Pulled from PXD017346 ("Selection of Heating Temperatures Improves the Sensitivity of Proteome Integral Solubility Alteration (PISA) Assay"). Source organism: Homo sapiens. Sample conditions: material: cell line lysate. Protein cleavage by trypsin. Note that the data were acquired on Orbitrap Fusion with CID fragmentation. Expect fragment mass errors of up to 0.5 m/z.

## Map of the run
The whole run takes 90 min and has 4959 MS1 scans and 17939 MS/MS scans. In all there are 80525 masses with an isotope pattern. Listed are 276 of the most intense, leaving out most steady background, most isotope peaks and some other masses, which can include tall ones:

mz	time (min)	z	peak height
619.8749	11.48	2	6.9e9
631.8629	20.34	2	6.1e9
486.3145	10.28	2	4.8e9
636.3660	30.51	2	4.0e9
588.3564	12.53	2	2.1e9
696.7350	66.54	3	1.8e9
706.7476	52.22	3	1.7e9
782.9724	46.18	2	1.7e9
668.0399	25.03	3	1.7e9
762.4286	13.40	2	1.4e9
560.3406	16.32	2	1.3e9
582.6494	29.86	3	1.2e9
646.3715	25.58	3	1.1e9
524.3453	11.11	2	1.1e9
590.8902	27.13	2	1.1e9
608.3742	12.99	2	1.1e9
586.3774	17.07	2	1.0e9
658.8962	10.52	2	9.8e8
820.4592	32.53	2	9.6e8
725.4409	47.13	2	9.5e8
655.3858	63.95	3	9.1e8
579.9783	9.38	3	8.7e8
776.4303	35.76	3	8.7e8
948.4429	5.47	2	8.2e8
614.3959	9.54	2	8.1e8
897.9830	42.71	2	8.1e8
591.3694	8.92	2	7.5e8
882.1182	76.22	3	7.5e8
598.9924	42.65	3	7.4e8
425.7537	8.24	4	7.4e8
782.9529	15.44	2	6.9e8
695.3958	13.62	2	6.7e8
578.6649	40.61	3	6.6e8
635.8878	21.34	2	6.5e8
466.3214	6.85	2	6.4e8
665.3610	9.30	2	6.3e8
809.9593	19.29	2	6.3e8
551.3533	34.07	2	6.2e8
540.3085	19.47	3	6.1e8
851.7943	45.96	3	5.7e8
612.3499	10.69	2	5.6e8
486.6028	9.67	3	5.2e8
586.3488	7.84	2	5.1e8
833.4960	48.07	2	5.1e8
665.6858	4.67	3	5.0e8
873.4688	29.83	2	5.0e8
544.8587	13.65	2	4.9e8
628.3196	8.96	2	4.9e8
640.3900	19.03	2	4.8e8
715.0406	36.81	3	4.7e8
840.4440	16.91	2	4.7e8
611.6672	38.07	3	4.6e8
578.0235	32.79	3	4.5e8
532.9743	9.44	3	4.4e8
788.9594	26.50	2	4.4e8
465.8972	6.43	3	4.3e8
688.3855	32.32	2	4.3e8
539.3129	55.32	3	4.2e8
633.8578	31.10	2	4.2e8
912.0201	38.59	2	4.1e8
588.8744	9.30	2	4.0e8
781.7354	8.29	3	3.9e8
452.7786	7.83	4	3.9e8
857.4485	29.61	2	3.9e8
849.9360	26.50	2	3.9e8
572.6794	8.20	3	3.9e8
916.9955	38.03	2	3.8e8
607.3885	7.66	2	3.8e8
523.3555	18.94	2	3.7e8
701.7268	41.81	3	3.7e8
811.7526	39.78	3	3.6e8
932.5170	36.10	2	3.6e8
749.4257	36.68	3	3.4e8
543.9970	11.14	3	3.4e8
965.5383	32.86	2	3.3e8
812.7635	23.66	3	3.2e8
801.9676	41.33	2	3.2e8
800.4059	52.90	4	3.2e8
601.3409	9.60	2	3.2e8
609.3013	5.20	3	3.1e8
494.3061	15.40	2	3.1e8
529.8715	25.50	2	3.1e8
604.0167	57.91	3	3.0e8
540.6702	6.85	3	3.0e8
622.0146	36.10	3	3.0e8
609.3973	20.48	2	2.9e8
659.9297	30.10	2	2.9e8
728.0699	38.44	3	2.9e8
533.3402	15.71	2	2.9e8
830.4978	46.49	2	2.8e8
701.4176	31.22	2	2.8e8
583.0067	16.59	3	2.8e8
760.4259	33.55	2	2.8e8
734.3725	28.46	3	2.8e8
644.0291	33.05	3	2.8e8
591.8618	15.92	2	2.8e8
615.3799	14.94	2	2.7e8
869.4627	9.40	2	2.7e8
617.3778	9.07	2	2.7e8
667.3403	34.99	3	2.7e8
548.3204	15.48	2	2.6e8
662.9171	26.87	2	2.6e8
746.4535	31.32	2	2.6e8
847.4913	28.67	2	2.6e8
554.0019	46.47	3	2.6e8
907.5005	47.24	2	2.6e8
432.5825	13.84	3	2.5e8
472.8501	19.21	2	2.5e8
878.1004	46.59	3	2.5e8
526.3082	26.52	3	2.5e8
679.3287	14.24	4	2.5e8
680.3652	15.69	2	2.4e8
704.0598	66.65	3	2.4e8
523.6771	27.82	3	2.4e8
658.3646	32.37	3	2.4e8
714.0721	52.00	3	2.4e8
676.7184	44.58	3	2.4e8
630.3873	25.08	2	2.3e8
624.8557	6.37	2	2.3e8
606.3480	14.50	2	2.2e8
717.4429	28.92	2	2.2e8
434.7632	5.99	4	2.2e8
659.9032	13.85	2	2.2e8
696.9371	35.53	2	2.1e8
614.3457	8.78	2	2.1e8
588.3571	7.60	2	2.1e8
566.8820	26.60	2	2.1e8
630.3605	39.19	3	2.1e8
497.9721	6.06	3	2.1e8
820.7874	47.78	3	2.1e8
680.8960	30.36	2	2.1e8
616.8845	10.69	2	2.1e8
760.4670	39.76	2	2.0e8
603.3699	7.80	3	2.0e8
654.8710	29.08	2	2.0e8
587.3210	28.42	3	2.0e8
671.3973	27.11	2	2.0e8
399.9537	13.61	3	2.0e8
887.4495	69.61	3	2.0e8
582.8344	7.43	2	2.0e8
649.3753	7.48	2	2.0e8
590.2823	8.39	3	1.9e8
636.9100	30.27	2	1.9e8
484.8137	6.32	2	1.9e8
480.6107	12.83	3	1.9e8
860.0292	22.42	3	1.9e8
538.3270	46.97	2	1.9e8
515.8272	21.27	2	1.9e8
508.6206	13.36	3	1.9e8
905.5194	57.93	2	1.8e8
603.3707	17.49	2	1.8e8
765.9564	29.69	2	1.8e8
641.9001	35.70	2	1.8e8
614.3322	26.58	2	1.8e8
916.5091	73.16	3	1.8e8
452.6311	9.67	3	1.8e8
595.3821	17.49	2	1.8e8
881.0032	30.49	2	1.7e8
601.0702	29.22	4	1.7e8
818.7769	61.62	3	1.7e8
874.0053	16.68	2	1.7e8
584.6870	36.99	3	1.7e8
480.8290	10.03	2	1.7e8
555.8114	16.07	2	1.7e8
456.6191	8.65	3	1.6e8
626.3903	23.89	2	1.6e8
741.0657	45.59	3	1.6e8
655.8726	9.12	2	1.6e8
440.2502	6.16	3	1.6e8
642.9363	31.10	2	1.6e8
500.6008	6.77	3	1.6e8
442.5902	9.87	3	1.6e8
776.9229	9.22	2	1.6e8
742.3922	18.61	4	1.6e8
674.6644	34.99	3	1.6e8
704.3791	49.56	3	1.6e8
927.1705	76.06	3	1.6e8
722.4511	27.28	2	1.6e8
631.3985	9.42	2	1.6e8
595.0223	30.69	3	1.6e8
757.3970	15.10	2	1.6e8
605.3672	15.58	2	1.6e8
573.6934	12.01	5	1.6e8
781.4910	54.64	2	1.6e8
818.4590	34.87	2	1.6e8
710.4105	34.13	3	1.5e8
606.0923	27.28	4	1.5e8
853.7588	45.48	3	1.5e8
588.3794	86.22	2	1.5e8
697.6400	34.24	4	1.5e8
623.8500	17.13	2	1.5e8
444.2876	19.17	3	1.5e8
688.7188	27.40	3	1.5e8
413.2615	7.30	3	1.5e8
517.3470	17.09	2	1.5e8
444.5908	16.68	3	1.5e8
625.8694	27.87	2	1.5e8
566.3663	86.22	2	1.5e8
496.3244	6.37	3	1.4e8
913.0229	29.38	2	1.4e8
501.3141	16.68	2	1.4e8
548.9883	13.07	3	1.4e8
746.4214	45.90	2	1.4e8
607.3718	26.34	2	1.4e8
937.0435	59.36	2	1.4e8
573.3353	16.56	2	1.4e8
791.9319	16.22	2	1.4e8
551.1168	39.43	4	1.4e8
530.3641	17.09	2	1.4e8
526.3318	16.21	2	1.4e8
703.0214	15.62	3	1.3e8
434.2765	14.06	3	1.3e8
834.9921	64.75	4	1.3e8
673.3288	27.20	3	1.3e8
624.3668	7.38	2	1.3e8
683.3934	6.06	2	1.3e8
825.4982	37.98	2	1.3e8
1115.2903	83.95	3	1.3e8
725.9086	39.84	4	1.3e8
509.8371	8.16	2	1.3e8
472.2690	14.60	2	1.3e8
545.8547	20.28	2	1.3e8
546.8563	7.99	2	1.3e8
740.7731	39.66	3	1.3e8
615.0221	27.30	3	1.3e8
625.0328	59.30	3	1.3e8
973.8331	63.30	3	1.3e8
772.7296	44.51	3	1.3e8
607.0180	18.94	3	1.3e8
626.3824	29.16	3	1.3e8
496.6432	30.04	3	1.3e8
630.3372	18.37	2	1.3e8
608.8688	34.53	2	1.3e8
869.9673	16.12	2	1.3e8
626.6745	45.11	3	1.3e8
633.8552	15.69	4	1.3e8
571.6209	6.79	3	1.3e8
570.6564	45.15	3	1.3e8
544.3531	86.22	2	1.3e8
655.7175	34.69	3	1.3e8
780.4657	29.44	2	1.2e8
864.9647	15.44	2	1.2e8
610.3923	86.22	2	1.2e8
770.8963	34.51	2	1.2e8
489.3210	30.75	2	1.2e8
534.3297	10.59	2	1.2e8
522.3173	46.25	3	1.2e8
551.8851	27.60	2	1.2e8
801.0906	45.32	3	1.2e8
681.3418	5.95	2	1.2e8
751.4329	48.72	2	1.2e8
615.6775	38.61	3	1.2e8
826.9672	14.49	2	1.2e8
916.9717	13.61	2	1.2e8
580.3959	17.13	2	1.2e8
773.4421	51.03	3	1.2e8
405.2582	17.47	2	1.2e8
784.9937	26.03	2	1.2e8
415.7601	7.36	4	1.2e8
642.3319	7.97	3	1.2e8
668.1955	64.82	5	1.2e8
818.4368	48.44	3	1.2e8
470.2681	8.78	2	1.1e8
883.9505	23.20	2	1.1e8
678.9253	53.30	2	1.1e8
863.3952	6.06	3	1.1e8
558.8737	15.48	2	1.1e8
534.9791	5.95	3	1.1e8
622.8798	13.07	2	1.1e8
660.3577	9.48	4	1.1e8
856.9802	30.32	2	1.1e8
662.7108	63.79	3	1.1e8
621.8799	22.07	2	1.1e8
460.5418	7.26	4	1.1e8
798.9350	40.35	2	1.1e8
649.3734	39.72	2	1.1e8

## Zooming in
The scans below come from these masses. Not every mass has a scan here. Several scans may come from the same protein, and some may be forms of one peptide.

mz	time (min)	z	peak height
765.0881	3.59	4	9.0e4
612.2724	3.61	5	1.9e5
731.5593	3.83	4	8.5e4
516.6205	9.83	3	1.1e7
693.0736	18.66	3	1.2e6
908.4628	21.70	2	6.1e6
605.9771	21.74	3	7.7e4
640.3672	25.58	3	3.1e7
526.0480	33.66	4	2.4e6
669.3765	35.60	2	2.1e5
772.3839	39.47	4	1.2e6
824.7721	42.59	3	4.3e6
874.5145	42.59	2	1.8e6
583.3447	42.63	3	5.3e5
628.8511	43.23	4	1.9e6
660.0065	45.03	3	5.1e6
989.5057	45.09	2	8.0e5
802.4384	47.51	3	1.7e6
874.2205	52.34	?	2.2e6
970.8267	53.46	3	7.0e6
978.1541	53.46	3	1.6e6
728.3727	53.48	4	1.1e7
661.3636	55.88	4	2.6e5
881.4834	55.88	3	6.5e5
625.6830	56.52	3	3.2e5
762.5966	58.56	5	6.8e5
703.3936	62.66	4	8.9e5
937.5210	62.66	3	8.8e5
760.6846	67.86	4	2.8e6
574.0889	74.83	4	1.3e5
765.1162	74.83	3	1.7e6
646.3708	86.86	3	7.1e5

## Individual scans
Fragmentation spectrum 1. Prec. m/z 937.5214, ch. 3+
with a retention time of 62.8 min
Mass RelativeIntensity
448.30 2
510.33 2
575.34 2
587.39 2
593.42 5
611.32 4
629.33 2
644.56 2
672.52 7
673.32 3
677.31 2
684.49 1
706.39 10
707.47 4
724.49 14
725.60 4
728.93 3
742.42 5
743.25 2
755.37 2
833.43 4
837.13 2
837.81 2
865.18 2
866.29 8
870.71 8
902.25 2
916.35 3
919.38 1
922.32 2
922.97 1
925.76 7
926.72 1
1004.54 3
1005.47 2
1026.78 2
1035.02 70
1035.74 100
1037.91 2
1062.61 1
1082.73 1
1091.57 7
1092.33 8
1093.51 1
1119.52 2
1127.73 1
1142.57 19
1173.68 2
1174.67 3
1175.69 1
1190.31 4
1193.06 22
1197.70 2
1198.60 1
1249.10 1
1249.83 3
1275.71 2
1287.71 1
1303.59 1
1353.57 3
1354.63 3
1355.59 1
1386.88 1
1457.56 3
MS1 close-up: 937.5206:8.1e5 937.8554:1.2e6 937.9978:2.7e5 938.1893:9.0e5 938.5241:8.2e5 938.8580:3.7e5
Suggested sequence: SLLLTTIPQIGSTEWSETLHNLK(+229.16)
P(correct): 0.90
Fragment annotation: 1035.02 [y16²⁺]; 1193.06 [y19²⁺]; 1142.57 [y18²⁺]; 724.49 [b7-H2O]; 866.29 [y13²⁺]; 1091.57 [y17²⁺]; 742.42 [b7]; 611.32 [b6-H2O]; 725.60 [b7-H2O 13C]; 629.33 [b6]; 743.25 [b7 13C]

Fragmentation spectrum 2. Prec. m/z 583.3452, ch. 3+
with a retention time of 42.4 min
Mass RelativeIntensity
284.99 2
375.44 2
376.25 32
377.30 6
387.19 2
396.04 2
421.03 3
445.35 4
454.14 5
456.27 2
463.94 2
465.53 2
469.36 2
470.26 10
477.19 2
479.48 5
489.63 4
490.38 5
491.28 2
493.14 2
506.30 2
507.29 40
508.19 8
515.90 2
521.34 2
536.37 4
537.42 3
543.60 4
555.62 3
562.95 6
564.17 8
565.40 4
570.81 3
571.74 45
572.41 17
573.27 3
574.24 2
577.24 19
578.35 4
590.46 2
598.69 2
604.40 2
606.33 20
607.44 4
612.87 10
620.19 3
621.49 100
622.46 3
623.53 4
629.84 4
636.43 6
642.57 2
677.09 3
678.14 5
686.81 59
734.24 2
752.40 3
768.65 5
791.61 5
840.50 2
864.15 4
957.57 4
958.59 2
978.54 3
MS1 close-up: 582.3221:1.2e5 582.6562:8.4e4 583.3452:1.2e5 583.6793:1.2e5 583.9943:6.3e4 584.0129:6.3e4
Suggested sequence: (+229.16)-LLSPMSVNAVMK(+229.16)
P(correct): 0.99
Fragment annotation: 621.49 [b10²⁺]; 686.81 [b11²⁺]; 571.74 [b9²⁺]; 507.29 [y2]; 376.25 [y1]; 606.33 [y3]; 577.24 [precursor-H2O³⁺]; 470.26 [b7-H2O²⁺]; 508.19 [y2 13C]; 377.30 [y1 13C]; 536.37 [b8²⁺]; 607.44 [y3 13C]; 957.57 [b7]; 456.27 [b2]; 840.50 [b6-H2O]; 958.59 [b7 13C]

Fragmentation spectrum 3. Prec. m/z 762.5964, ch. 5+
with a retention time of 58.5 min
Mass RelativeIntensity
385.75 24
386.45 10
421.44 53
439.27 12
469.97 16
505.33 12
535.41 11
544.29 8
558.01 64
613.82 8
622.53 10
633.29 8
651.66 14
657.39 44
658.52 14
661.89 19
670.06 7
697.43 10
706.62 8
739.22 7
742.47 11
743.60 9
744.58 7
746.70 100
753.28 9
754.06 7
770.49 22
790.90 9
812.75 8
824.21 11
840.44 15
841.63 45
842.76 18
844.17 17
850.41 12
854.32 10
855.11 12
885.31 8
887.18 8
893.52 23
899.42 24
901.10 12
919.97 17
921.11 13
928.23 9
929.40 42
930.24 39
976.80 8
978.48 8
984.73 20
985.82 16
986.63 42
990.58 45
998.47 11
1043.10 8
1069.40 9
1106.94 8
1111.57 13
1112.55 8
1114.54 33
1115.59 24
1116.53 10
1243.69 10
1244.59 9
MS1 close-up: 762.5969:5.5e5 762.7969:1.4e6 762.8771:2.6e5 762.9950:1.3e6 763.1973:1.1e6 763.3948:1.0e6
Suggested sequence: (+229.16)-NSLLIAPMPTASTAQILGNNESIEPYTSNIYTR
P(correct): 0.90
Fragment annotation: 558.01 [y9²⁺]; 421.44 [b6²⁺]; 841.63 [b6]; 657.39 [b4]; 929.40 [y16²⁺]; 1114.54 [y9]; 1115.59 [y9 13C]; 770.49 [b5]; 842.76 [b6 13C]; 919.97 [b16²⁺]; 844.17 [y14²⁺]; 658.52 [b4 13C]; 439.27 [y3]; 901.10 [y15²⁺]; 854.32 [y7]; 1243.69 [y10]; 622.53 [y10²⁺]; 1244.59 [y10 13C]; 753.28 [y6]; 976.80 [b17²⁺]; 1106.94 [y19²⁺]; 544.29 [b3]

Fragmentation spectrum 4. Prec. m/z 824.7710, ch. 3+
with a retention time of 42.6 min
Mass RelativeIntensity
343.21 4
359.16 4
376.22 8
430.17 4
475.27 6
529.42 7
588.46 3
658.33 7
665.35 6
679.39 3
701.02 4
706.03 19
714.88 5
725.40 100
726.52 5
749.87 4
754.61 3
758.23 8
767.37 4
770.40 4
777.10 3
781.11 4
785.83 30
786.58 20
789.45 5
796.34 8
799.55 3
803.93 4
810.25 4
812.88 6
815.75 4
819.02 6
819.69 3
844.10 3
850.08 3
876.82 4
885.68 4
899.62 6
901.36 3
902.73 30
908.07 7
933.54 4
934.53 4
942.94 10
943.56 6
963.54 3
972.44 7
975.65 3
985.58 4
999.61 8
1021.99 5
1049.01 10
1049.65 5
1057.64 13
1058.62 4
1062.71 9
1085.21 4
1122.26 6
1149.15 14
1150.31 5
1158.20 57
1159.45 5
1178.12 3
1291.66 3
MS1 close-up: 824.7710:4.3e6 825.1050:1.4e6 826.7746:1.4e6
Suggested sequence: (+229.16)-EAVEQFESQGVDLSNIVK(+229.16) with a sodium ion in place of a proton (+21.982 Da) (unlocalised)
P(correct): 0.90
Fragment annotation: 785.83 [b12²⁺]; 902.73 [y6]; 786.58 [b5]; 706.03 [y11²⁺]; 1057.64 [y17²⁺]; 942.94 [b15²⁺]; 1049.01 [b17²⁺]; 1062.71 [b7]; 999.61 [b16²⁺]; 376.22 [y1]; 529.42 [b3]; 908.07 [y14²⁺]; 658.33 [b4]; 475.27 [y2]; 789.45 [y5]; 933.54 [b6]; 770.40 [y12²⁺]; 359.16 [b1]; 430.17 [b2]; 588.46 [y3]; 844.10 [y13²⁺]

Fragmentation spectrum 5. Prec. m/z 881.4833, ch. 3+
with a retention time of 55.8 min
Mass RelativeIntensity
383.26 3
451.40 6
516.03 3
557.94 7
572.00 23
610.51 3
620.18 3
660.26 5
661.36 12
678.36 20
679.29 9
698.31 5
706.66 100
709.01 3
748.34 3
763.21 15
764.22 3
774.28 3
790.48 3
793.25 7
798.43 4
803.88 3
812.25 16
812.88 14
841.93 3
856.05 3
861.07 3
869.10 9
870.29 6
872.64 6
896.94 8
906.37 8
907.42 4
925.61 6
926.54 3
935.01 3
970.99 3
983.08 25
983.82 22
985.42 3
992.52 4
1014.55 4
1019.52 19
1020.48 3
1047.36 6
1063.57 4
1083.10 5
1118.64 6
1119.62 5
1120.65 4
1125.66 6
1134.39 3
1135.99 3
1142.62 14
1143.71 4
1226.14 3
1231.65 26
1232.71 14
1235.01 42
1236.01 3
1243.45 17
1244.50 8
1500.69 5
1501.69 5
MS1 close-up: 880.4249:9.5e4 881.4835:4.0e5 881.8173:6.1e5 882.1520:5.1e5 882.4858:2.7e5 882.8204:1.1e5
Suggested sequence: (+229.16)-GSLREEIQPGDIVIIDQFIDR
P(correct): 0.99
Fragment annotation: 706.66 [b11²⁺]; 1235.01 [b20²⁺]; 1231.65 [y10]; 983.08 [b16²⁺]; 572.00 [b8²⁺]; 678.36 [y5]; 1019.52 [y8]; 812.25 [b13²⁺]; 763.21 [b12²⁺]; 1232.71 [y10 13C]; 1142.62 [b8]; 661.36 [y5-NH3]; 679.29 [y5 13C]; 869.10 [b14²⁺]; 906.37 [y7]; 1125.66 [b8-NH3]; 1118.64 [y9]; 451.40 [b6²⁺]; 925.61 [b15²⁺]; 1500.69 [y13]; 1119.62 [y9 13C]; 1501.69 [y13 13C]; 660.26 [y5-H2O]; 907.42 [y7 13C]; 1143.71 [b8 13C]; 1014.55 [b7]; 1020.48 [y8 13C]

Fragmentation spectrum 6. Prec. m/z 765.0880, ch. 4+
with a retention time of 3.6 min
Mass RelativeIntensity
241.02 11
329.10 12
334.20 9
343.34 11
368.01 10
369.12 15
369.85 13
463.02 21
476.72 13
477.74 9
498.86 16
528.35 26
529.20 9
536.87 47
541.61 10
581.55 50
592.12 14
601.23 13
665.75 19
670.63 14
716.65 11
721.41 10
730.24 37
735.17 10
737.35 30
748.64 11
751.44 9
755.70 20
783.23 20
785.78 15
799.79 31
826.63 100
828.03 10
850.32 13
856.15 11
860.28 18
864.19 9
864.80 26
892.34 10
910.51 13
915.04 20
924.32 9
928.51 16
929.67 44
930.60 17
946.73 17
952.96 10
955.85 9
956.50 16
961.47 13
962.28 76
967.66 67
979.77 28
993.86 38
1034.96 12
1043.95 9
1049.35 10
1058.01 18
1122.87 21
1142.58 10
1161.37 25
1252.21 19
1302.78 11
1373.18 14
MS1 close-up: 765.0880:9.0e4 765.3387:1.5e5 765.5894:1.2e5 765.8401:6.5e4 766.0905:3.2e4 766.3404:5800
Suggested sequence: (+229.16)-VHDRSEEEEEEEEEEEEEQPRR
P(correct): 0.99
Fragment annotation: 826.63 [y19³⁺]; 581.55 [b3]; 536.87 [y8²⁺]; 993.86 [b14²⁺]; 730.24 [y11²⁺]; 799.79 [b11²⁺]; 737.35 [b4]; 864.80 [b12²⁺ or y20³⁺]; 1161.37 [y18²⁺]; 1122.87 [b16²⁺]; 665.75 [y10²⁺]; 1058.01 [b15²⁺]; 369.12 [b4²⁺]; 601.23 [y9²⁺]; 329.10 [b1]; 343.34 [y5²⁺]; 924.32 [y14²⁺]

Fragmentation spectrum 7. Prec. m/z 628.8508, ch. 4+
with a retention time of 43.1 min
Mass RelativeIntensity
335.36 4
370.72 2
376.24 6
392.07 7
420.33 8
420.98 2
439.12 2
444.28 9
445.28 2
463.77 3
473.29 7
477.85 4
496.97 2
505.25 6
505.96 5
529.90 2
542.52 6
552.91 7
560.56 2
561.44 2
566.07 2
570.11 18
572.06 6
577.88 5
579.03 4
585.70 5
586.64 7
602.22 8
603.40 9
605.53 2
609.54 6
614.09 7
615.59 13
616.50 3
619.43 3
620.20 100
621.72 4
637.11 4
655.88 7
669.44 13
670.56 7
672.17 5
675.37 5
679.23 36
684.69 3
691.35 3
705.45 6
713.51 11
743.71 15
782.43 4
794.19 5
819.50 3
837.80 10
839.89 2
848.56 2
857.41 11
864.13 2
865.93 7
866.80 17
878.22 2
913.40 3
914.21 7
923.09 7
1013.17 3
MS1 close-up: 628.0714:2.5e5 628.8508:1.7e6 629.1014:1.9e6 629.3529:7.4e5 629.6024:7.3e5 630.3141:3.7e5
Suggested sequence: (+229.16)-TIPQIGSTEWSETLHNLK(+229.16)
P(correct): 0.99
Fragment annotation: 679.23 [y9²⁺]; 570.11 [b9-H2O²⁺]; 743.71 [y10²⁺]; 669.44 [b4]; 615.59 [y14³⁺]; 857.41 [y13-NH3²⁺ or y13-H2O²⁺]; 837.80 [y12²⁺]; 444.28 [b2]; 603.40 [y3]; 670.56 [b4 13C]; 376.24 [y1]; 782.43 [b5]; 445.28 [b2 13C]

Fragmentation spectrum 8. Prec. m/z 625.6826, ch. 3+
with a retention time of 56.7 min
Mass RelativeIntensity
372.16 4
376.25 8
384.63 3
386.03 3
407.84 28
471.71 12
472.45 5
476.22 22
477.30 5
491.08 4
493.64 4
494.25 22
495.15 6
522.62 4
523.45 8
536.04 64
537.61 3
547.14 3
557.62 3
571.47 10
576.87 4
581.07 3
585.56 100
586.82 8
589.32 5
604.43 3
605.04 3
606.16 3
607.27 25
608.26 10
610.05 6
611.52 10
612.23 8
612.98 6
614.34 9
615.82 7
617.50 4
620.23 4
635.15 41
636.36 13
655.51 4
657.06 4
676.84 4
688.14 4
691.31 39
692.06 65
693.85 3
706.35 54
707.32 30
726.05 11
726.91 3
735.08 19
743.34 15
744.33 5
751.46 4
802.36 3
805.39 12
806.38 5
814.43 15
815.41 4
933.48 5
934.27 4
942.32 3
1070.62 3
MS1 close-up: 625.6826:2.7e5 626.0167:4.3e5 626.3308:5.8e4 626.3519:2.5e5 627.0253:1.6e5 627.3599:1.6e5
Suggested sequence: (+229.16)-VWDLAQQVVLSS(-18.01)YR
P(correct): 0.50
Other contenders: (+229.16)-VWDLAQQVVLS(-18.01)SYR (prob. 0.35)
The peaks do not settle the modification site.
Fragment annotation for the leading candidate: 585.56 [b8²⁺]; 536.04 [b7²⁺]; 706.35 [y6]; 635.15 [b9²⁺]; 691.31 [b10²⁺]; 707.32 [y6 13C]; 407.84 [b5²⁺]; 607.27 [y5]; 476.22 [y4-H2O]; 494.25 [y4]; 735.08 [b11²⁺]; 743.34 [b4]; 814.43 [b5]; 805.39 [y7]; 471.71 [b6²⁺]; 726.05 [b11-H2O²⁺]; 608.26 [y5 13C]; 614.34 [y11-H2O²⁺]; 495.15 [y4 13C]; 806.38 [y7 13C]; 933.48 [y8]; 589.32 [y5-H2O]; 744.33 [b4 13C]; 477.30 [y4-H2O 13C]; 815.41 [b5 13C]; 1070.62 [b7]

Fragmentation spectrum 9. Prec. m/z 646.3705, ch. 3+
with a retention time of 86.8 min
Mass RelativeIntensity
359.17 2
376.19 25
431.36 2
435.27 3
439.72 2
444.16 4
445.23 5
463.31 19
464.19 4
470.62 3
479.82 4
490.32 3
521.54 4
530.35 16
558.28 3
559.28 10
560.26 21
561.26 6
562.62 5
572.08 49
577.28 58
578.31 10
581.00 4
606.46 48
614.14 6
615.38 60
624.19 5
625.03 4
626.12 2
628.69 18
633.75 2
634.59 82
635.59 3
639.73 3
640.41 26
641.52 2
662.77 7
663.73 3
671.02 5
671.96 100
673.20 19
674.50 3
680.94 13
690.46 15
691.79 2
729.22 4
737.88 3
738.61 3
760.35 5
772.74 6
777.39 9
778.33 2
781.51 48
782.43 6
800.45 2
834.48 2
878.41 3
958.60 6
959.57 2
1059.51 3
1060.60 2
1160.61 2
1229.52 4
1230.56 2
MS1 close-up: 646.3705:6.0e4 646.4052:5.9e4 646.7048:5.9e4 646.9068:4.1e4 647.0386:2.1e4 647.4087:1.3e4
Suggested sequence: (+229.16)-ETLLNSATTSLNSK(+229.16)
P(correct): 0.99
Fragment annotation: 671.96 [b11-H2O²⁺]; 615.38 [b10-H2O²⁺]; 577.28 [y3]; 572.08 [b9-H2O²⁺]; 781.51 [b13²⁺]; 640.41 [precursor-H2O³⁺]; 376.19 [y1]; 560.26 [y3-NH3 or y9-H2O²⁺]; 463.31 [y2]; 530.35 [b8²⁺]; 690.46 [y4]; 680.94 [b11²⁺]; 578.31 [y3 13C]; 559.28 [y3-H2O]; 777.39 [y5]; 958.60 [b7]; 445.23 [y2-H2O]; 464.19 [y2 13C]; 581.00 [b9²⁺]; 479.82 [b7²⁺]; 1059.51 [b8]; 878.41 [y6]; 490.32 [y7²⁺]; 737.88 [b12²⁺]; 778.33 [y5 13C]; 1060.60 [b8 13C]; 1160.61 [b9]; 959.57 [b7 13C]; 800.45 [b5]

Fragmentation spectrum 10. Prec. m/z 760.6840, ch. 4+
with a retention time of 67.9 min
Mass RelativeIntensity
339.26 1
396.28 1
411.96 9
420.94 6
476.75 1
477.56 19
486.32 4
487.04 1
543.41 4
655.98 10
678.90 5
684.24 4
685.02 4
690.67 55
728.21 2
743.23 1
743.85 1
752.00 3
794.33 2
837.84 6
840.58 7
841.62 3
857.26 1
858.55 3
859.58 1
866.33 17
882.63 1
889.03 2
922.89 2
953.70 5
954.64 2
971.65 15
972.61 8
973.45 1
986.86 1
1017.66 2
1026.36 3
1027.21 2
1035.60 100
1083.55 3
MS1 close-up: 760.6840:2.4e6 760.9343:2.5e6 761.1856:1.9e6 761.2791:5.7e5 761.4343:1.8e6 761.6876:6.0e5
Against scan 1, the neutral mass is about 229.16 Da heavier. Recurring here: that scan's y13²⁺. Shifted by that mass: scan 1's b6 to 858.55, b7 to 971.65.
Suggested sequence: (+229.16)-SLLLTTIPQIGSTEWSETLHNLK(+229.16)
P(correct): 0.99
Fragment annotation: 690.67 [y16³⁺]; 477.56 [y6²⁺ or b7-H2O²⁺]; 866.33 [y13²⁺]; 971.65 [b7]; 972.61 [b7 13C]; 840.58 [b6-H2O]; 678.90 [y9²⁺]; 953.70 [b7-H2O]; 543.41 [b3]; 841.62 [b6-H2O 13C]; 858.55 [b6]; 1083.55 [y7]; 859.58 [b6 13C]

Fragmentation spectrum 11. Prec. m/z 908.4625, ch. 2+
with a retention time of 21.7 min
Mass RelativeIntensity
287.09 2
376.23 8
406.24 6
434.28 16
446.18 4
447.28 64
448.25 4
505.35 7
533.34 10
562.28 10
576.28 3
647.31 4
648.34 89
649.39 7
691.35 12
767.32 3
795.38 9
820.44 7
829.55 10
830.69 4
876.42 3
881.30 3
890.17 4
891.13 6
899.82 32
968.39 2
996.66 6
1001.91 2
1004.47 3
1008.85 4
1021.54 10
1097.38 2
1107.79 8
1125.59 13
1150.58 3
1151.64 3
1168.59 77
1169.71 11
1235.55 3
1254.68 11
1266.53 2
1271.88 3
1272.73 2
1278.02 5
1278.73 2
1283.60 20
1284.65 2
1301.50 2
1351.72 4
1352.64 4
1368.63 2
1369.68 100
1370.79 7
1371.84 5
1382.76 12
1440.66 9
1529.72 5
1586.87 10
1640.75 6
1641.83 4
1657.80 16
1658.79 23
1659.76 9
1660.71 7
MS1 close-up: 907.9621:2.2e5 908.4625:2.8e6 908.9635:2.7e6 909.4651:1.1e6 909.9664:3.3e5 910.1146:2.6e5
Suggested sequence: (+229.16)-GFVDFNSEEDAK(+229.16)
P(correct): 0.99
Fragment annotation: 1369.68 [b10]; 648.34 [b4]; 1168.59 [y8]; 447.28 [y2]; 899.82 [precursor-H2O²⁺]; 1283.60 [y9]; 434.28 [b2]; 1125.59 [b8]; 691.35 [y4]; 1382.76 [y10]; 1254.68 [b9]; 1169.71 [y8 13C]; 562.28 [y3]; 533.34 [b3]; 1021.54 [y7]; 1440.66 [b11]; 795.38 [b5]; 376.23 [y1]; 505.35 [a3]; 1370.79 [b10 13C]; 820.44 [y5]; 649.39 [b4 13C]; 406.24 [a2]; 1529.72 [y11]; 1352.64 [b10-NH3]; 1351.72 [b10-H2O]; 448.25 [y2 13C]; 1150.58 [y8-H2O]; 1004.47 [y7-NH3]; 1284.65 [y9 13C]; 1266.53 [y9-NH3]; 287.09 [b1]

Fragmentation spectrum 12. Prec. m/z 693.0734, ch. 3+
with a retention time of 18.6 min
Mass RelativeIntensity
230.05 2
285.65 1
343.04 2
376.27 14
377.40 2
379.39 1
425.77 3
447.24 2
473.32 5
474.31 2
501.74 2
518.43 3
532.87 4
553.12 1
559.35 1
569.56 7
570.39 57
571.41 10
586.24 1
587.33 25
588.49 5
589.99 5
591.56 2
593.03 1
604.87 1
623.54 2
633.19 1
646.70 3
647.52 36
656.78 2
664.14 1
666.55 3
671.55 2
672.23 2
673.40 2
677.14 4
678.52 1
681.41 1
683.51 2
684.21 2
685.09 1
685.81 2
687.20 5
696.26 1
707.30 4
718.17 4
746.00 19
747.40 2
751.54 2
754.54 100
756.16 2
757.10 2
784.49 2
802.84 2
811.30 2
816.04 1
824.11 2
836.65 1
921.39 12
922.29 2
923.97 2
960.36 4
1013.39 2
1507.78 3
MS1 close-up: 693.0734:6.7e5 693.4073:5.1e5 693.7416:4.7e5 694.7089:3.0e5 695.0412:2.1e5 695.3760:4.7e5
Suggested sequence: (+229.16)-K(+229.16)PPPWNDVDPPK(+229.16)
P(correct): 0.99
Fragment annotation: 754.54 [b9²⁺]; 570.39 [y3]; 647.52 [b7²⁺]; 587.33 [b1]; 746.00 [y11²⁺]; 376.27 [y1]; 571.41 [y3 13C]; 589.99 [b6²⁺]; 473.32 [y2]; 588.49 [b1 13C]; 687.20 [precursor-H2O³⁺]; 532.87 [b5²⁺]; 666.55 [b2-H2O]; 1507.78 [b9]; 784.49 [y5]; 474.31 [y2 13C]; 377.40 [y1 13C]

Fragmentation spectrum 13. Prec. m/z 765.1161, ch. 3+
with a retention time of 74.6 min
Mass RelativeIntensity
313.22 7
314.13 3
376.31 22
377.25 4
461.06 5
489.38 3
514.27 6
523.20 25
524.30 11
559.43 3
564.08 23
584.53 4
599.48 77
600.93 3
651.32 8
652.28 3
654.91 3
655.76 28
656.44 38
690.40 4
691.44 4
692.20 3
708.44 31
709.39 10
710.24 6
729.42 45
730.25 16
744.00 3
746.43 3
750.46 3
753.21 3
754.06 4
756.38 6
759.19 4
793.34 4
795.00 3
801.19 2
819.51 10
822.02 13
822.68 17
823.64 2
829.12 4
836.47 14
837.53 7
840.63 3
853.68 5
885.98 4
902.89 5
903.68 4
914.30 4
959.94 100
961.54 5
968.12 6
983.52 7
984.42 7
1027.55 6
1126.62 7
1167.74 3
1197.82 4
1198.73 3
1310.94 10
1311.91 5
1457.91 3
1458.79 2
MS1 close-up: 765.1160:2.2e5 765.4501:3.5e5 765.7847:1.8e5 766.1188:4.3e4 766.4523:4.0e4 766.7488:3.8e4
Suggested sequence: (+229.16)-QLNESIIVALFQGQFK(+229.16)
P(correct): 0.99
Fragment annotation: 959.94 [b15²⁺]; 599.48 [b9²⁺]; 729.42 [b11²⁺]; 708.44 [y4]; 655.76 [b10²⁺]; 523.20 [y2]; 564.08 [b8²⁺]; 376.31 [y1]; 836.47 [y5]; 822.02 [b13²⁺]; 524.30 [y2 13C]; 709.39 [y4 13C]; 819.51 [y5-NH3]; 1310.94 [b10]; 651.32 [y3]; 1126.62 [b8]; 983.52 [y6]; 837.53 [y5 13C]; 1027.55 [b7]; 1311.91 [b10 13C]; 885.98 [b14²⁺]; 377.25 [y1 13C]; 1197.82 [b9]; 584.53 [y8²⁺]; 652.28 [y3 13C]; 1457.91 [b11]; 1198.73 [b9 13C]; 1167.74 [y8]; 1458.79 [b11 13C]

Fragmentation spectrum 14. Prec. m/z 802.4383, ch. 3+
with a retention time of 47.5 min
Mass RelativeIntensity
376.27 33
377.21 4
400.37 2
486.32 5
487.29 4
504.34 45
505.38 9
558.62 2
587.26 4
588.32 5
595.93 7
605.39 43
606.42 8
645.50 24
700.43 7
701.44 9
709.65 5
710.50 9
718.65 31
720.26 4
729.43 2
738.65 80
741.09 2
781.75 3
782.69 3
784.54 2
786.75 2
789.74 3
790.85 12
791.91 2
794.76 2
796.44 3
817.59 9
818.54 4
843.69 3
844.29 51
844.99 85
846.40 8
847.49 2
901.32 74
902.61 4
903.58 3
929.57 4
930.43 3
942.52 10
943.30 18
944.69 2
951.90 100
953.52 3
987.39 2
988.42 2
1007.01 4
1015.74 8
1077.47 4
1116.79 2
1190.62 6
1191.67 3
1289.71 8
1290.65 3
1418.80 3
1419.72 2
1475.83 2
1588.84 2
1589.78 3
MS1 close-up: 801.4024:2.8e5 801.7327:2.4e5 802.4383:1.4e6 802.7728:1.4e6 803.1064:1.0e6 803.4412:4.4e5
Suggested sequence: (+229.16)-GGTIDDC(+57.02)ELVEGLVLTQK(+229.16)
P(correct): 0.99
Fragment annotation: 951.90 [b16²⁺]; 738.65 [b12²⁺]; 901.32 [b15²⁺]; 844.29 [b14²⁺]; 504.34 [y2]; 605.39 [y3]; 376.27 [y1]; 718.65 [y4]; 645.50 [b10²⁺]; 942.52 [b16-H2O²⁺]; 817.59 [y5]; 505.38 [y2 13C]; 606.42 [y3 13C]; 1015.74 [b17²⁺]; 1289.71 [b10]; 595.93 [b9²⁺]; 700.43 [y4-H2O]; 1190.62 [b9]; 588.32 [y3-NH3]; 486.32 [y2-H2O]; 377.21 [y1 13C]; 1077.47 [b8]; 818.54 [y5 13C]; 1418.80 [b11]; 1191.67 [b9 13C]; 1290.65 [b10 13C]; 796.44 [precursor-H2O³⁺]; 1475.83 [b12]; 1419.72 [b11 13C]; 1588.84 [b13]; 1116.79 [y8]

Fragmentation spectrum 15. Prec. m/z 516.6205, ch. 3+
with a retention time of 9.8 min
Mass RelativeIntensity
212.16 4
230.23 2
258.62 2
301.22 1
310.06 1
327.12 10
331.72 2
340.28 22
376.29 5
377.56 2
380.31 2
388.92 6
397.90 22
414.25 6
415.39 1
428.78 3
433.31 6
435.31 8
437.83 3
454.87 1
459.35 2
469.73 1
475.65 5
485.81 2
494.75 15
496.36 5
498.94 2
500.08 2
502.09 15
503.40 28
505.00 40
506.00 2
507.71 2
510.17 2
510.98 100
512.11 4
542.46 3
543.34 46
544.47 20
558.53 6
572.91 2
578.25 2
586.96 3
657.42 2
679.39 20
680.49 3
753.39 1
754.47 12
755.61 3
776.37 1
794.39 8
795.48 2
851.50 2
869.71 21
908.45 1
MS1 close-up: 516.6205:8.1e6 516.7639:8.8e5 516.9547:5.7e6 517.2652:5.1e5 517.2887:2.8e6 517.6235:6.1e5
Suggested sequence: (+229.16)-AIEPNDYT(-18.01)GK(+229.16)
P(correct): 0.90
Fragment annotation: 510.98 [precursor-H2O³⁺]; 543.34 [b3]; 503.40 [y7²⁺]; 397.90 [y5²⁺]; 340.28 [y4²⁺]; 679.39 [y4]; 544.47 [b3 13C]; 494.75 [y7-NH3²⁺ or y7-H2O²⁺]; 754.47 [b5]; 794.39 [y5]; 435.31 [b6²⁺]; 414.25 [b2]; 433.31 [y2]; 376.29 [y1]; 680.49 [y4 13C]; 586.96 [b9²⁺]; 755.61 [b5 13C]; 795.48 [y5 13C]; 908.45 [y6]; 301.22 [b1]

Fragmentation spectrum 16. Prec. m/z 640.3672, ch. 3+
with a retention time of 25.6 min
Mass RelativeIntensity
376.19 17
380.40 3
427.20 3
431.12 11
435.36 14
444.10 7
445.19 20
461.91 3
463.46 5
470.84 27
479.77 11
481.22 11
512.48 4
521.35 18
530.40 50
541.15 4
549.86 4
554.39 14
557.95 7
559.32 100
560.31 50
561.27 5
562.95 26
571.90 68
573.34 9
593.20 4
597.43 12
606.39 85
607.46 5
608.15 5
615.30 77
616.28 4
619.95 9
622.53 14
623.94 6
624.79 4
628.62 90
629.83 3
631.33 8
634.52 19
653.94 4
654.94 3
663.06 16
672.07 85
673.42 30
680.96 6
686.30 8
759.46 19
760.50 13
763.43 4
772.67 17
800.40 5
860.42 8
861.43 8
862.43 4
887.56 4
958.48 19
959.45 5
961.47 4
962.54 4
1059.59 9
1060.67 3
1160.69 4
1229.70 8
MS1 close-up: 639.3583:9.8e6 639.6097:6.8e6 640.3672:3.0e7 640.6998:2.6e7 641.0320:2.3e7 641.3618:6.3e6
Against scan 9, this peptide measures about 18.01 Da lighter. Shared peaks include that scan's b5, b7, b7²⁺, b8, b8²⁺, b9, b11²⁺ and y1. Moved by the same mass, divided by the ion's charge: that scan's y2 to 445.19, y3 to 559.32, y5 to 759.46, y6 to 860.42, y7²⁺ to 481.22.
Suggested sequence: (+229.16)-ETLLNSATTSLNS(-18.01)K(+229.16)
P(correct): 0.90
Fragment annotation: 559.32 [y3]; 672.07 [b11-H2O²⁺]; 615.30 [b10-H2O²⁺]; 571.90 [b9-H2O²⁺]; 530.40 [b8²⁺]; 470.84 [b7-H2O²⁺]; 445.19 [y2]; 634.52 [precursor-H2O³⁺]; 958.48 [b7]; 759.46 [y5]; 521.35 [b8-H2O²⁺]; 376.19 [y1]; 772.67 [b13²⁺ or y13-NH3²⁺]; 479.77 [b7²⁺]; 481.22 [y7²⁺]; 1059.59 [b8]; 573.34 [b3]; 860.42 [y6]; 686.30 [b4]; 680.96 [b11²⁺]; 800.40 [b5]; 959.45 [b7 13C]; 961.47 [y7]; 763.43 [b13-H2O²⁺]; 887.56 [b6]; 1160.69 [b9]; 1060.67 [b8 13C]; 427.20 [y2-H2O]

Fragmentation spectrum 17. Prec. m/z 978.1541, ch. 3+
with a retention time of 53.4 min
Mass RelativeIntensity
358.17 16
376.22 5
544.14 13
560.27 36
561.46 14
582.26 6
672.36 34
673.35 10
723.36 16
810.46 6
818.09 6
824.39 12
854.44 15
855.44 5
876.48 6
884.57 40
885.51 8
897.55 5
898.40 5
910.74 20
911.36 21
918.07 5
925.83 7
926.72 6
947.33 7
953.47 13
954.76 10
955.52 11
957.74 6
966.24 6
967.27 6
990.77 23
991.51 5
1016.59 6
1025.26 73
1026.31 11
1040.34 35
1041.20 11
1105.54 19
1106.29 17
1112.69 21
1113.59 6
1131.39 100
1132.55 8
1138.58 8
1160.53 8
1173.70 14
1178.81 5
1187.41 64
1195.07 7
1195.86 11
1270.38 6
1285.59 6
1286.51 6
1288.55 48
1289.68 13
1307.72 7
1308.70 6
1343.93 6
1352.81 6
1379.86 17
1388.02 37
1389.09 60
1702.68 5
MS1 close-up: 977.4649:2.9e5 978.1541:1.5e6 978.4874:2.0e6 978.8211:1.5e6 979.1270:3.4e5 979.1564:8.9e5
Suggested sequence: none found

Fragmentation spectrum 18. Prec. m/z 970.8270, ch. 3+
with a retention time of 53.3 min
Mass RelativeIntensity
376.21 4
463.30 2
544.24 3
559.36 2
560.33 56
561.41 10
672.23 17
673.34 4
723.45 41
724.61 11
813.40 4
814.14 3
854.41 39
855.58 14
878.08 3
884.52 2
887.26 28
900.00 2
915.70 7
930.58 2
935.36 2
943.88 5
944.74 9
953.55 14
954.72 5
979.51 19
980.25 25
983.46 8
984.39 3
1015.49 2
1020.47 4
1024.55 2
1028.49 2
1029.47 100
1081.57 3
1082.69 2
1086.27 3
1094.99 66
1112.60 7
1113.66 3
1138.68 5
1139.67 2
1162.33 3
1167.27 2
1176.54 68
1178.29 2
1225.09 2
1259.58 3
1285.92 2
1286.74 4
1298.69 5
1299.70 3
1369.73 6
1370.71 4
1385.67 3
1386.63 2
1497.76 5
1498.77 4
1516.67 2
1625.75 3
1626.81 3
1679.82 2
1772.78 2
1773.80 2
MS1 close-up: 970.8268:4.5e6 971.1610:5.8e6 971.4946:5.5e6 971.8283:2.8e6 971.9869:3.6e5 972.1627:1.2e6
Suggested sequence: (+229.16)-QWQPDVEWAQQFGGAVMYPSK(+229.16)
P(correct): 0.99
Fragment annotation: 1029.47 [b16²⁺]; 1176.54 [b18²⁺]; 1094.99 [b17²⁺]; 560.33 [y3]; 723.45 [y4]; 854.41 [y5]; 887.26 [b12²⁺]; 979.51 [b15²⁺]; 672.23 [b3]; 855.58 [y5 13C]; 953.55 [y6]; 724.61 [y4 13C]; 561.41 [y3 13C]; 983.46 [b6]; 1112.60 [b7]; 915.70 [b13²⁺]; 1369.73 [b9]; 954.72 [y6 13C]; 1298.69 [b8]; 1138.68 [y9]; 1497.76 [b10]; 1370.71 [b9 13C]; 673.34 [b3 13C]; 813.40 [b11²⁺]; 376.21 [y1]; 1498.77 [b10 13C]; 1625.75 [b11]; 1081.57 [y8]; 1626.81 [b11 13C]; 544.24 [b2]; 1113.66 [b7 13C]; 984.39 [b6 13C]; 1299.70 [b8 13C]; 878.08 [b12-H2O²⁺]; 1773.80 [b12 13C]; 1772.78 [b12]; 1139.67 [y9 13C]; 900.00 [y14²⁺]; 1167.27 [b18-H2O²⁺]; 1024.55 [y7]; 463.30 [y2]; 1082.69 [y8 13C]; 884.52 [b5]

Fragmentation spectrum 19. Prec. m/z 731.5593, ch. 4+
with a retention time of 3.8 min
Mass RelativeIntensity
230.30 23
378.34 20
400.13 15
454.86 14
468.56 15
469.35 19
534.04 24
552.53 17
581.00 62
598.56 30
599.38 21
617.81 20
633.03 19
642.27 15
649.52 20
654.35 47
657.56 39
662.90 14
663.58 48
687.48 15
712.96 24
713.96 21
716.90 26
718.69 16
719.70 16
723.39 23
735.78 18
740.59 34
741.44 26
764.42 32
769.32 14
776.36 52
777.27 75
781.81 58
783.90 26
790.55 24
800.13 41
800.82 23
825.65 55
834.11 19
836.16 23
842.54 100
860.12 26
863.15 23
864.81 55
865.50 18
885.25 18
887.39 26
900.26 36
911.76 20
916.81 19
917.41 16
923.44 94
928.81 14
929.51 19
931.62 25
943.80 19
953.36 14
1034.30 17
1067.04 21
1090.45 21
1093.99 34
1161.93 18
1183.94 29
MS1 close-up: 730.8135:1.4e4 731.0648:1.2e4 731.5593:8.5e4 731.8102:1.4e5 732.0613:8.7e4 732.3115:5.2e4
Suggested sequence: no reliable match

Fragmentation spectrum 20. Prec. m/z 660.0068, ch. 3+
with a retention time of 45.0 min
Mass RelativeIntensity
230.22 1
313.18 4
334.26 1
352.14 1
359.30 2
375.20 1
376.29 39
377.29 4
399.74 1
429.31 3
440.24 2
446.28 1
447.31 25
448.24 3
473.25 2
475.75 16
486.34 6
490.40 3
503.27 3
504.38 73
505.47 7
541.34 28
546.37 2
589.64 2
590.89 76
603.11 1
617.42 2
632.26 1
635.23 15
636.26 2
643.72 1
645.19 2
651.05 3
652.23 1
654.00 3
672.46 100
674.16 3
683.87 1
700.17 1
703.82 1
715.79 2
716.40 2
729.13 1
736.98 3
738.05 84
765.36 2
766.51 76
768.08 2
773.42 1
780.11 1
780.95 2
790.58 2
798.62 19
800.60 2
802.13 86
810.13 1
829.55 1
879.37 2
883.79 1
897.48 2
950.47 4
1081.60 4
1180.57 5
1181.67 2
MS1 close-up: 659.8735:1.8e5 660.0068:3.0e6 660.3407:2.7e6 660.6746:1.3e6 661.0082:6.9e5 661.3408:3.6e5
Suggested sequence: (+229.16)-SMSC(+57.02)ALAMVYMGAK(+229.16)
P(correct): 0.99
Fragment annotation: 672.46 [b10²⁺]; 802.13 [b13²⁺]; 738.05 [b11²⁺]; 590.89 [b9²⁺]; 766.51 [b12²⁺]; 504.38 [y3]; 376.29 [y1]; 541.34 [b8²⁺]; 447.31 [y2]; 798.62 [y5]; 475.75 [b7²⁺]; 635.23 [y4]; 505.47 [y3 13C]; 486.34 [y3-H2O]; 1180.57 [b9]; 1081.60 [b8]; 950.47 [b7]; 377.29 [y1 13C]; 654.00 [precursor-H2O³⁺]; 429.31 [y2-H2O]; 617.42 [y4-H2O]; 1181.67 [b9 13C]; 636.26 [y4 13C]

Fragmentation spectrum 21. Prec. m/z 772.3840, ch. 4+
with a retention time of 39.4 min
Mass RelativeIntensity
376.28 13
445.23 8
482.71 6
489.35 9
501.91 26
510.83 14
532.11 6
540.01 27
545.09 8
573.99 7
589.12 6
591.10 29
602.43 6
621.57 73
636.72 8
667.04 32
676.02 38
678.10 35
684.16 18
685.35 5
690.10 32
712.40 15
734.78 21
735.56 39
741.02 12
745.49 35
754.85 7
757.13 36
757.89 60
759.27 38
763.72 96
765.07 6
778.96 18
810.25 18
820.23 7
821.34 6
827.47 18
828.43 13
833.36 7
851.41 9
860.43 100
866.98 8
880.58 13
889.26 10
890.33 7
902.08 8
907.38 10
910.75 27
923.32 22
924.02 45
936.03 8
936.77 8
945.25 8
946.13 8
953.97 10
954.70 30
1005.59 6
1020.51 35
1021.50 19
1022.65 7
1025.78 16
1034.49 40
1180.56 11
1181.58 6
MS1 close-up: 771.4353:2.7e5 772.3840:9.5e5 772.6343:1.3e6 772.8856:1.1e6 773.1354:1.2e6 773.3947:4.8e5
Suggested sequence: (+229.16)-WDC(+57.02)ESIC(+57.02)STYSNLYNHPQLIK(+229.16)
P(correct): 0.99
Fragment annotation: 860.43 [y12²⁺]; 621.57 [y8²⁺]; 1034.49 [y15²⁺]; 678.10 [y9²⁺]; 1020.51 [b6]; 690.10 [y15³⁺]; 910.75 [y13²⁺]; 540.01 [y7²⁺]; 923.32 [b13²⁺]; 734.78 [y10²⁺]; 1021.50 [b6 13C]; 810.25 [b11²⁺]; 827.47 [y5]; 712.40 [y4-H2O]; 376.28 [y1]; 1180.56 [b7]; 889.26 [b5-H2O]; 953.97 [y14²⁺]; 907.38 [b5]; 489.35 [y2]; 866.98 [b12²⁺]; 890.33 [b5-H2O 13C]; 820.23 [b4]; 602.43 [y3]; 1181.58 [b7 13C]

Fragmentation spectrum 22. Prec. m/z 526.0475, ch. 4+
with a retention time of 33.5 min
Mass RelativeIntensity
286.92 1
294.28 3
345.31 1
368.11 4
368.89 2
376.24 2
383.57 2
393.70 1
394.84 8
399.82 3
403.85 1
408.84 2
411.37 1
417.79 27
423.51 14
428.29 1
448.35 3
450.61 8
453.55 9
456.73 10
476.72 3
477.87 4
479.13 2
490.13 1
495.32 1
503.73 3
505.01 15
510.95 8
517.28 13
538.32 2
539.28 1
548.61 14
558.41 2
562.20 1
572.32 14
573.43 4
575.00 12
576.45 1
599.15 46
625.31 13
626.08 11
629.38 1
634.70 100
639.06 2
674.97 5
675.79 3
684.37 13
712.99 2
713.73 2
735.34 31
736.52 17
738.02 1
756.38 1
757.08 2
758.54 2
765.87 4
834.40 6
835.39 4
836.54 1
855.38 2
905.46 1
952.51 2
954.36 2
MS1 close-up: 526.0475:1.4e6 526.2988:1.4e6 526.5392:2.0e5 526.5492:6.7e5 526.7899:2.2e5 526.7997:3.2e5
Suggested sequence: (+229.16)-NLDYVATSIHEAVT(-18.01)K(+229.16)
P(correct): 0.65
Other contenders: (+229.16)-NLDYVATSIHE(-18.01)AVTK(+229.16) (prob. 0.10); (+229.16)-NLDYVATS(-18.01)IHEAVTK(+229.16) (prob. 0.05)
The peaks do not settle the modification site.
Fragment annotation for the leading candidate: 634.70 [y10²⁺]; 599.15 [y9²⁺]; 735.34 [b4]; 736.52 [b4 13C]; 505.01 [y7²⁺]; 572.32 [b3]; 548.61 [y8²⁺]; 423.51 [y10³⁺]; 684.37 [y11²⁺]; 625.31 [y10-H2O²⁺]; 834.40 [b5]; 674.97 [y11-H2O²⁺]; 573.43 [b3 13C]; 835.39 [b5 13C]; 448.35 [y6²⁺]; 399.82 [y9³⁺]; 503.73 [b7²⁺]; 538.32 [b8-H2O²⁺]

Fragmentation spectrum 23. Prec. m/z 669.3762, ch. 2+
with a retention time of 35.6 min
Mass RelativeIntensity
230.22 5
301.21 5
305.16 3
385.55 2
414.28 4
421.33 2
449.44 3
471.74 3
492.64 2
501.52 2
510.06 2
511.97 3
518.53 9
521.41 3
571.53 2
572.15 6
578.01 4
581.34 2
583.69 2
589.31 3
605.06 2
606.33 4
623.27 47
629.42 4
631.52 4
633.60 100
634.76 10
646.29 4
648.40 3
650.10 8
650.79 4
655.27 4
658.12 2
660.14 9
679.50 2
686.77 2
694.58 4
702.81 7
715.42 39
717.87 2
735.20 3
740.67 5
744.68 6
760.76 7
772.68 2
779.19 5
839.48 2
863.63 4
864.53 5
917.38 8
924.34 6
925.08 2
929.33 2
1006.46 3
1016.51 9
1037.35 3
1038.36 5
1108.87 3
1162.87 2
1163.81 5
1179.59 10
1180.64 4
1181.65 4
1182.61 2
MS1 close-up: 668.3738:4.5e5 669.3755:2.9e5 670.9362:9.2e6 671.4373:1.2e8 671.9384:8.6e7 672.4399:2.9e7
Suggested sequence: (+229.16)-ALSVDMAVFR
P(correct): 0.99
Fragment annotation: 623.27 [y5]; 715.42 [b5]; 1016.51 [b8]; 660.14 [precursor-H2O²⁺]; 917.38 [b7]; 924.34 [y8]; 301.21 [b1]; 414.28 [b2]; 606.33 [y5-NH3]; 305.16 [y2-NH3]; 421.33 [y3]

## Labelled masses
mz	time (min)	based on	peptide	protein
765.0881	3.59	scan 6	(+229.16)-VHDRSEEEEEEEEEEEEEQPRR	DCAF8
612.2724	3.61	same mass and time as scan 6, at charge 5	(+229.16)-VHDRSEEEEEEEEEEEEEQPRR	DCAF8
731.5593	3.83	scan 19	unassigned	-
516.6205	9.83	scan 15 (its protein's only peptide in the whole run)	(+229.16)-AIEPNDYT(-18.01)GK(+229.16)	GGCT (rests on one peptide)
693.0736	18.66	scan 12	(+229.16)-K(+229.16)PPPWNDVDPPK(+229.16)	NDUFS2
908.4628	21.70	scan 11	(+229.16)-GFVDFNSEEDAK(+229.16)	NCL
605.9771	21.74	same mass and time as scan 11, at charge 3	(+229.16)-GFVDFNSEEDAK(+229.16)	NCL
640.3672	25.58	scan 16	(+229.16)-ETLLNSATTSLNS(-18.01)K(+229.16)	CCT4
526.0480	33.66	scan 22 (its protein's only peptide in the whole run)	(+229.16)-NLDYVATSIHEAVT(-18.01)K(+229.16) (site uncertain)	GOT1 (rests on one peptide)
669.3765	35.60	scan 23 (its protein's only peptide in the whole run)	(+229.16)-ALSVDMAVFR	TBC1D30 (rests on one peptide)
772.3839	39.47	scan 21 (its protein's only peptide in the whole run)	(+229.16)-WDC(+57.02)ESIC(+57.02)STYSNLYNHPQLIK(+229.16)	LTV1 (rests on one peptide)
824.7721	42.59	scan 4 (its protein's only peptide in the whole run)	(+229.16)-EAVEQFESQGVDLSNIVK(+229.16) and a sodium ion in place of a proton (+21.982 Da), position not fixed by the fragments	ARMC6 (rests on one peptide)
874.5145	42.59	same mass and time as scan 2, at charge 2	(+229.16)-LLSPMSVNAVMK(+229.16)	CCT4
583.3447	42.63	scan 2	(+229.16)-LLSPMSVNAVMK(+229.16)	CCT4
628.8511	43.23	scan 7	(+229.16)-TIPQIGSTEWSETLHNLK(+229.16)	MTAP
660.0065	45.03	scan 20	(+229.16)-SMSC(+57.02)ALAMVYMGAK(+229.16)	SERPINB6
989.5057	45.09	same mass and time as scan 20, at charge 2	(+229.16)-SMSC(+57.02)ALAMVYMGAK(+229.16)	SERPINB6
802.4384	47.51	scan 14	(+229.16)-GGTIDDC(+57.02)ELVEGLVLTQK(+229.16)	CCT4
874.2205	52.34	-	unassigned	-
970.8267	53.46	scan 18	(+229.16)-QWQPDVEWAQQFGGAVMYPSK(+229.16)	NDUFS2
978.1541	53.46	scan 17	unassigned	-
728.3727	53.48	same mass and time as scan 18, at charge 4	(+229.16)-QWQPDVEWAQQFGGAVMYPSK(+229.16)	NDUFS2
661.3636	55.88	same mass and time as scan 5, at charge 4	(+229.16)-GSLREEIQPGDIVIIDQFIDR	MTAP
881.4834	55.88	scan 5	(+229.16)-GSLREEIQPGDIVIIDQFIDR	MTAP
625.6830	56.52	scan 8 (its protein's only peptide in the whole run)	(+229.16)-VWDLAQQVVLSS(-18.01)YR (site uncertain)	WDR77 (rests on one peptide)
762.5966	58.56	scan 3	(+229.16)-NSLLIAPMPTASTAQILGNNESIEPYTSNIYTR	RRM1
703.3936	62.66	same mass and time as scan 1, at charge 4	SLLLTTIPQIGSTEWSETLHNLK(+229.16)	MTAP
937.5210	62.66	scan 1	SLLLTTIPQIGSTEWSETLHNLK(+229.16)	MTAP
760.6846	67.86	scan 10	(+229.16)-SLLLTTIPQIGSTEWSETLHNLK(+229.16)	MTAP
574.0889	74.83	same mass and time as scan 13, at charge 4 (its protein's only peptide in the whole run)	(+229.16)-QLNESIIVALFQGQFK(+229.16)	USP8 (rests on one peptide)
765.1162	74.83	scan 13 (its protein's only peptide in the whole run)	(+229.16)-QLNESIIVALFQGQFK(+229.16)	USP8 (rests on one peptide)
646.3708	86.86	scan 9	(+229.16)-ETLLNSATTSLNSK(+229.16)	CCT4

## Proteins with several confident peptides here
- Scans 1, 5, 7 and 10: 3 peptides of S-methyl-5'-thioadenosine phosphorylase (MTAP, Q13126). These scans cover residues 96-116 and 249-271 of its 283 residues.
- Scans 2, 9, 14 and 16: 3 peptides of T-complex protein 1 subunit delta (CCT4, P50991). These scans cover residues 161-174, 182-193 and 215-232 of its 539 residues.
- Scans 12 and 18: 2 peptides of NADH dehydrogenase [ubiquinone] iron-sulfur protein 2, mitochondrial (NDUFS2, O75306). These scans cover residues 36-56 and 62-73 of its 463 residues.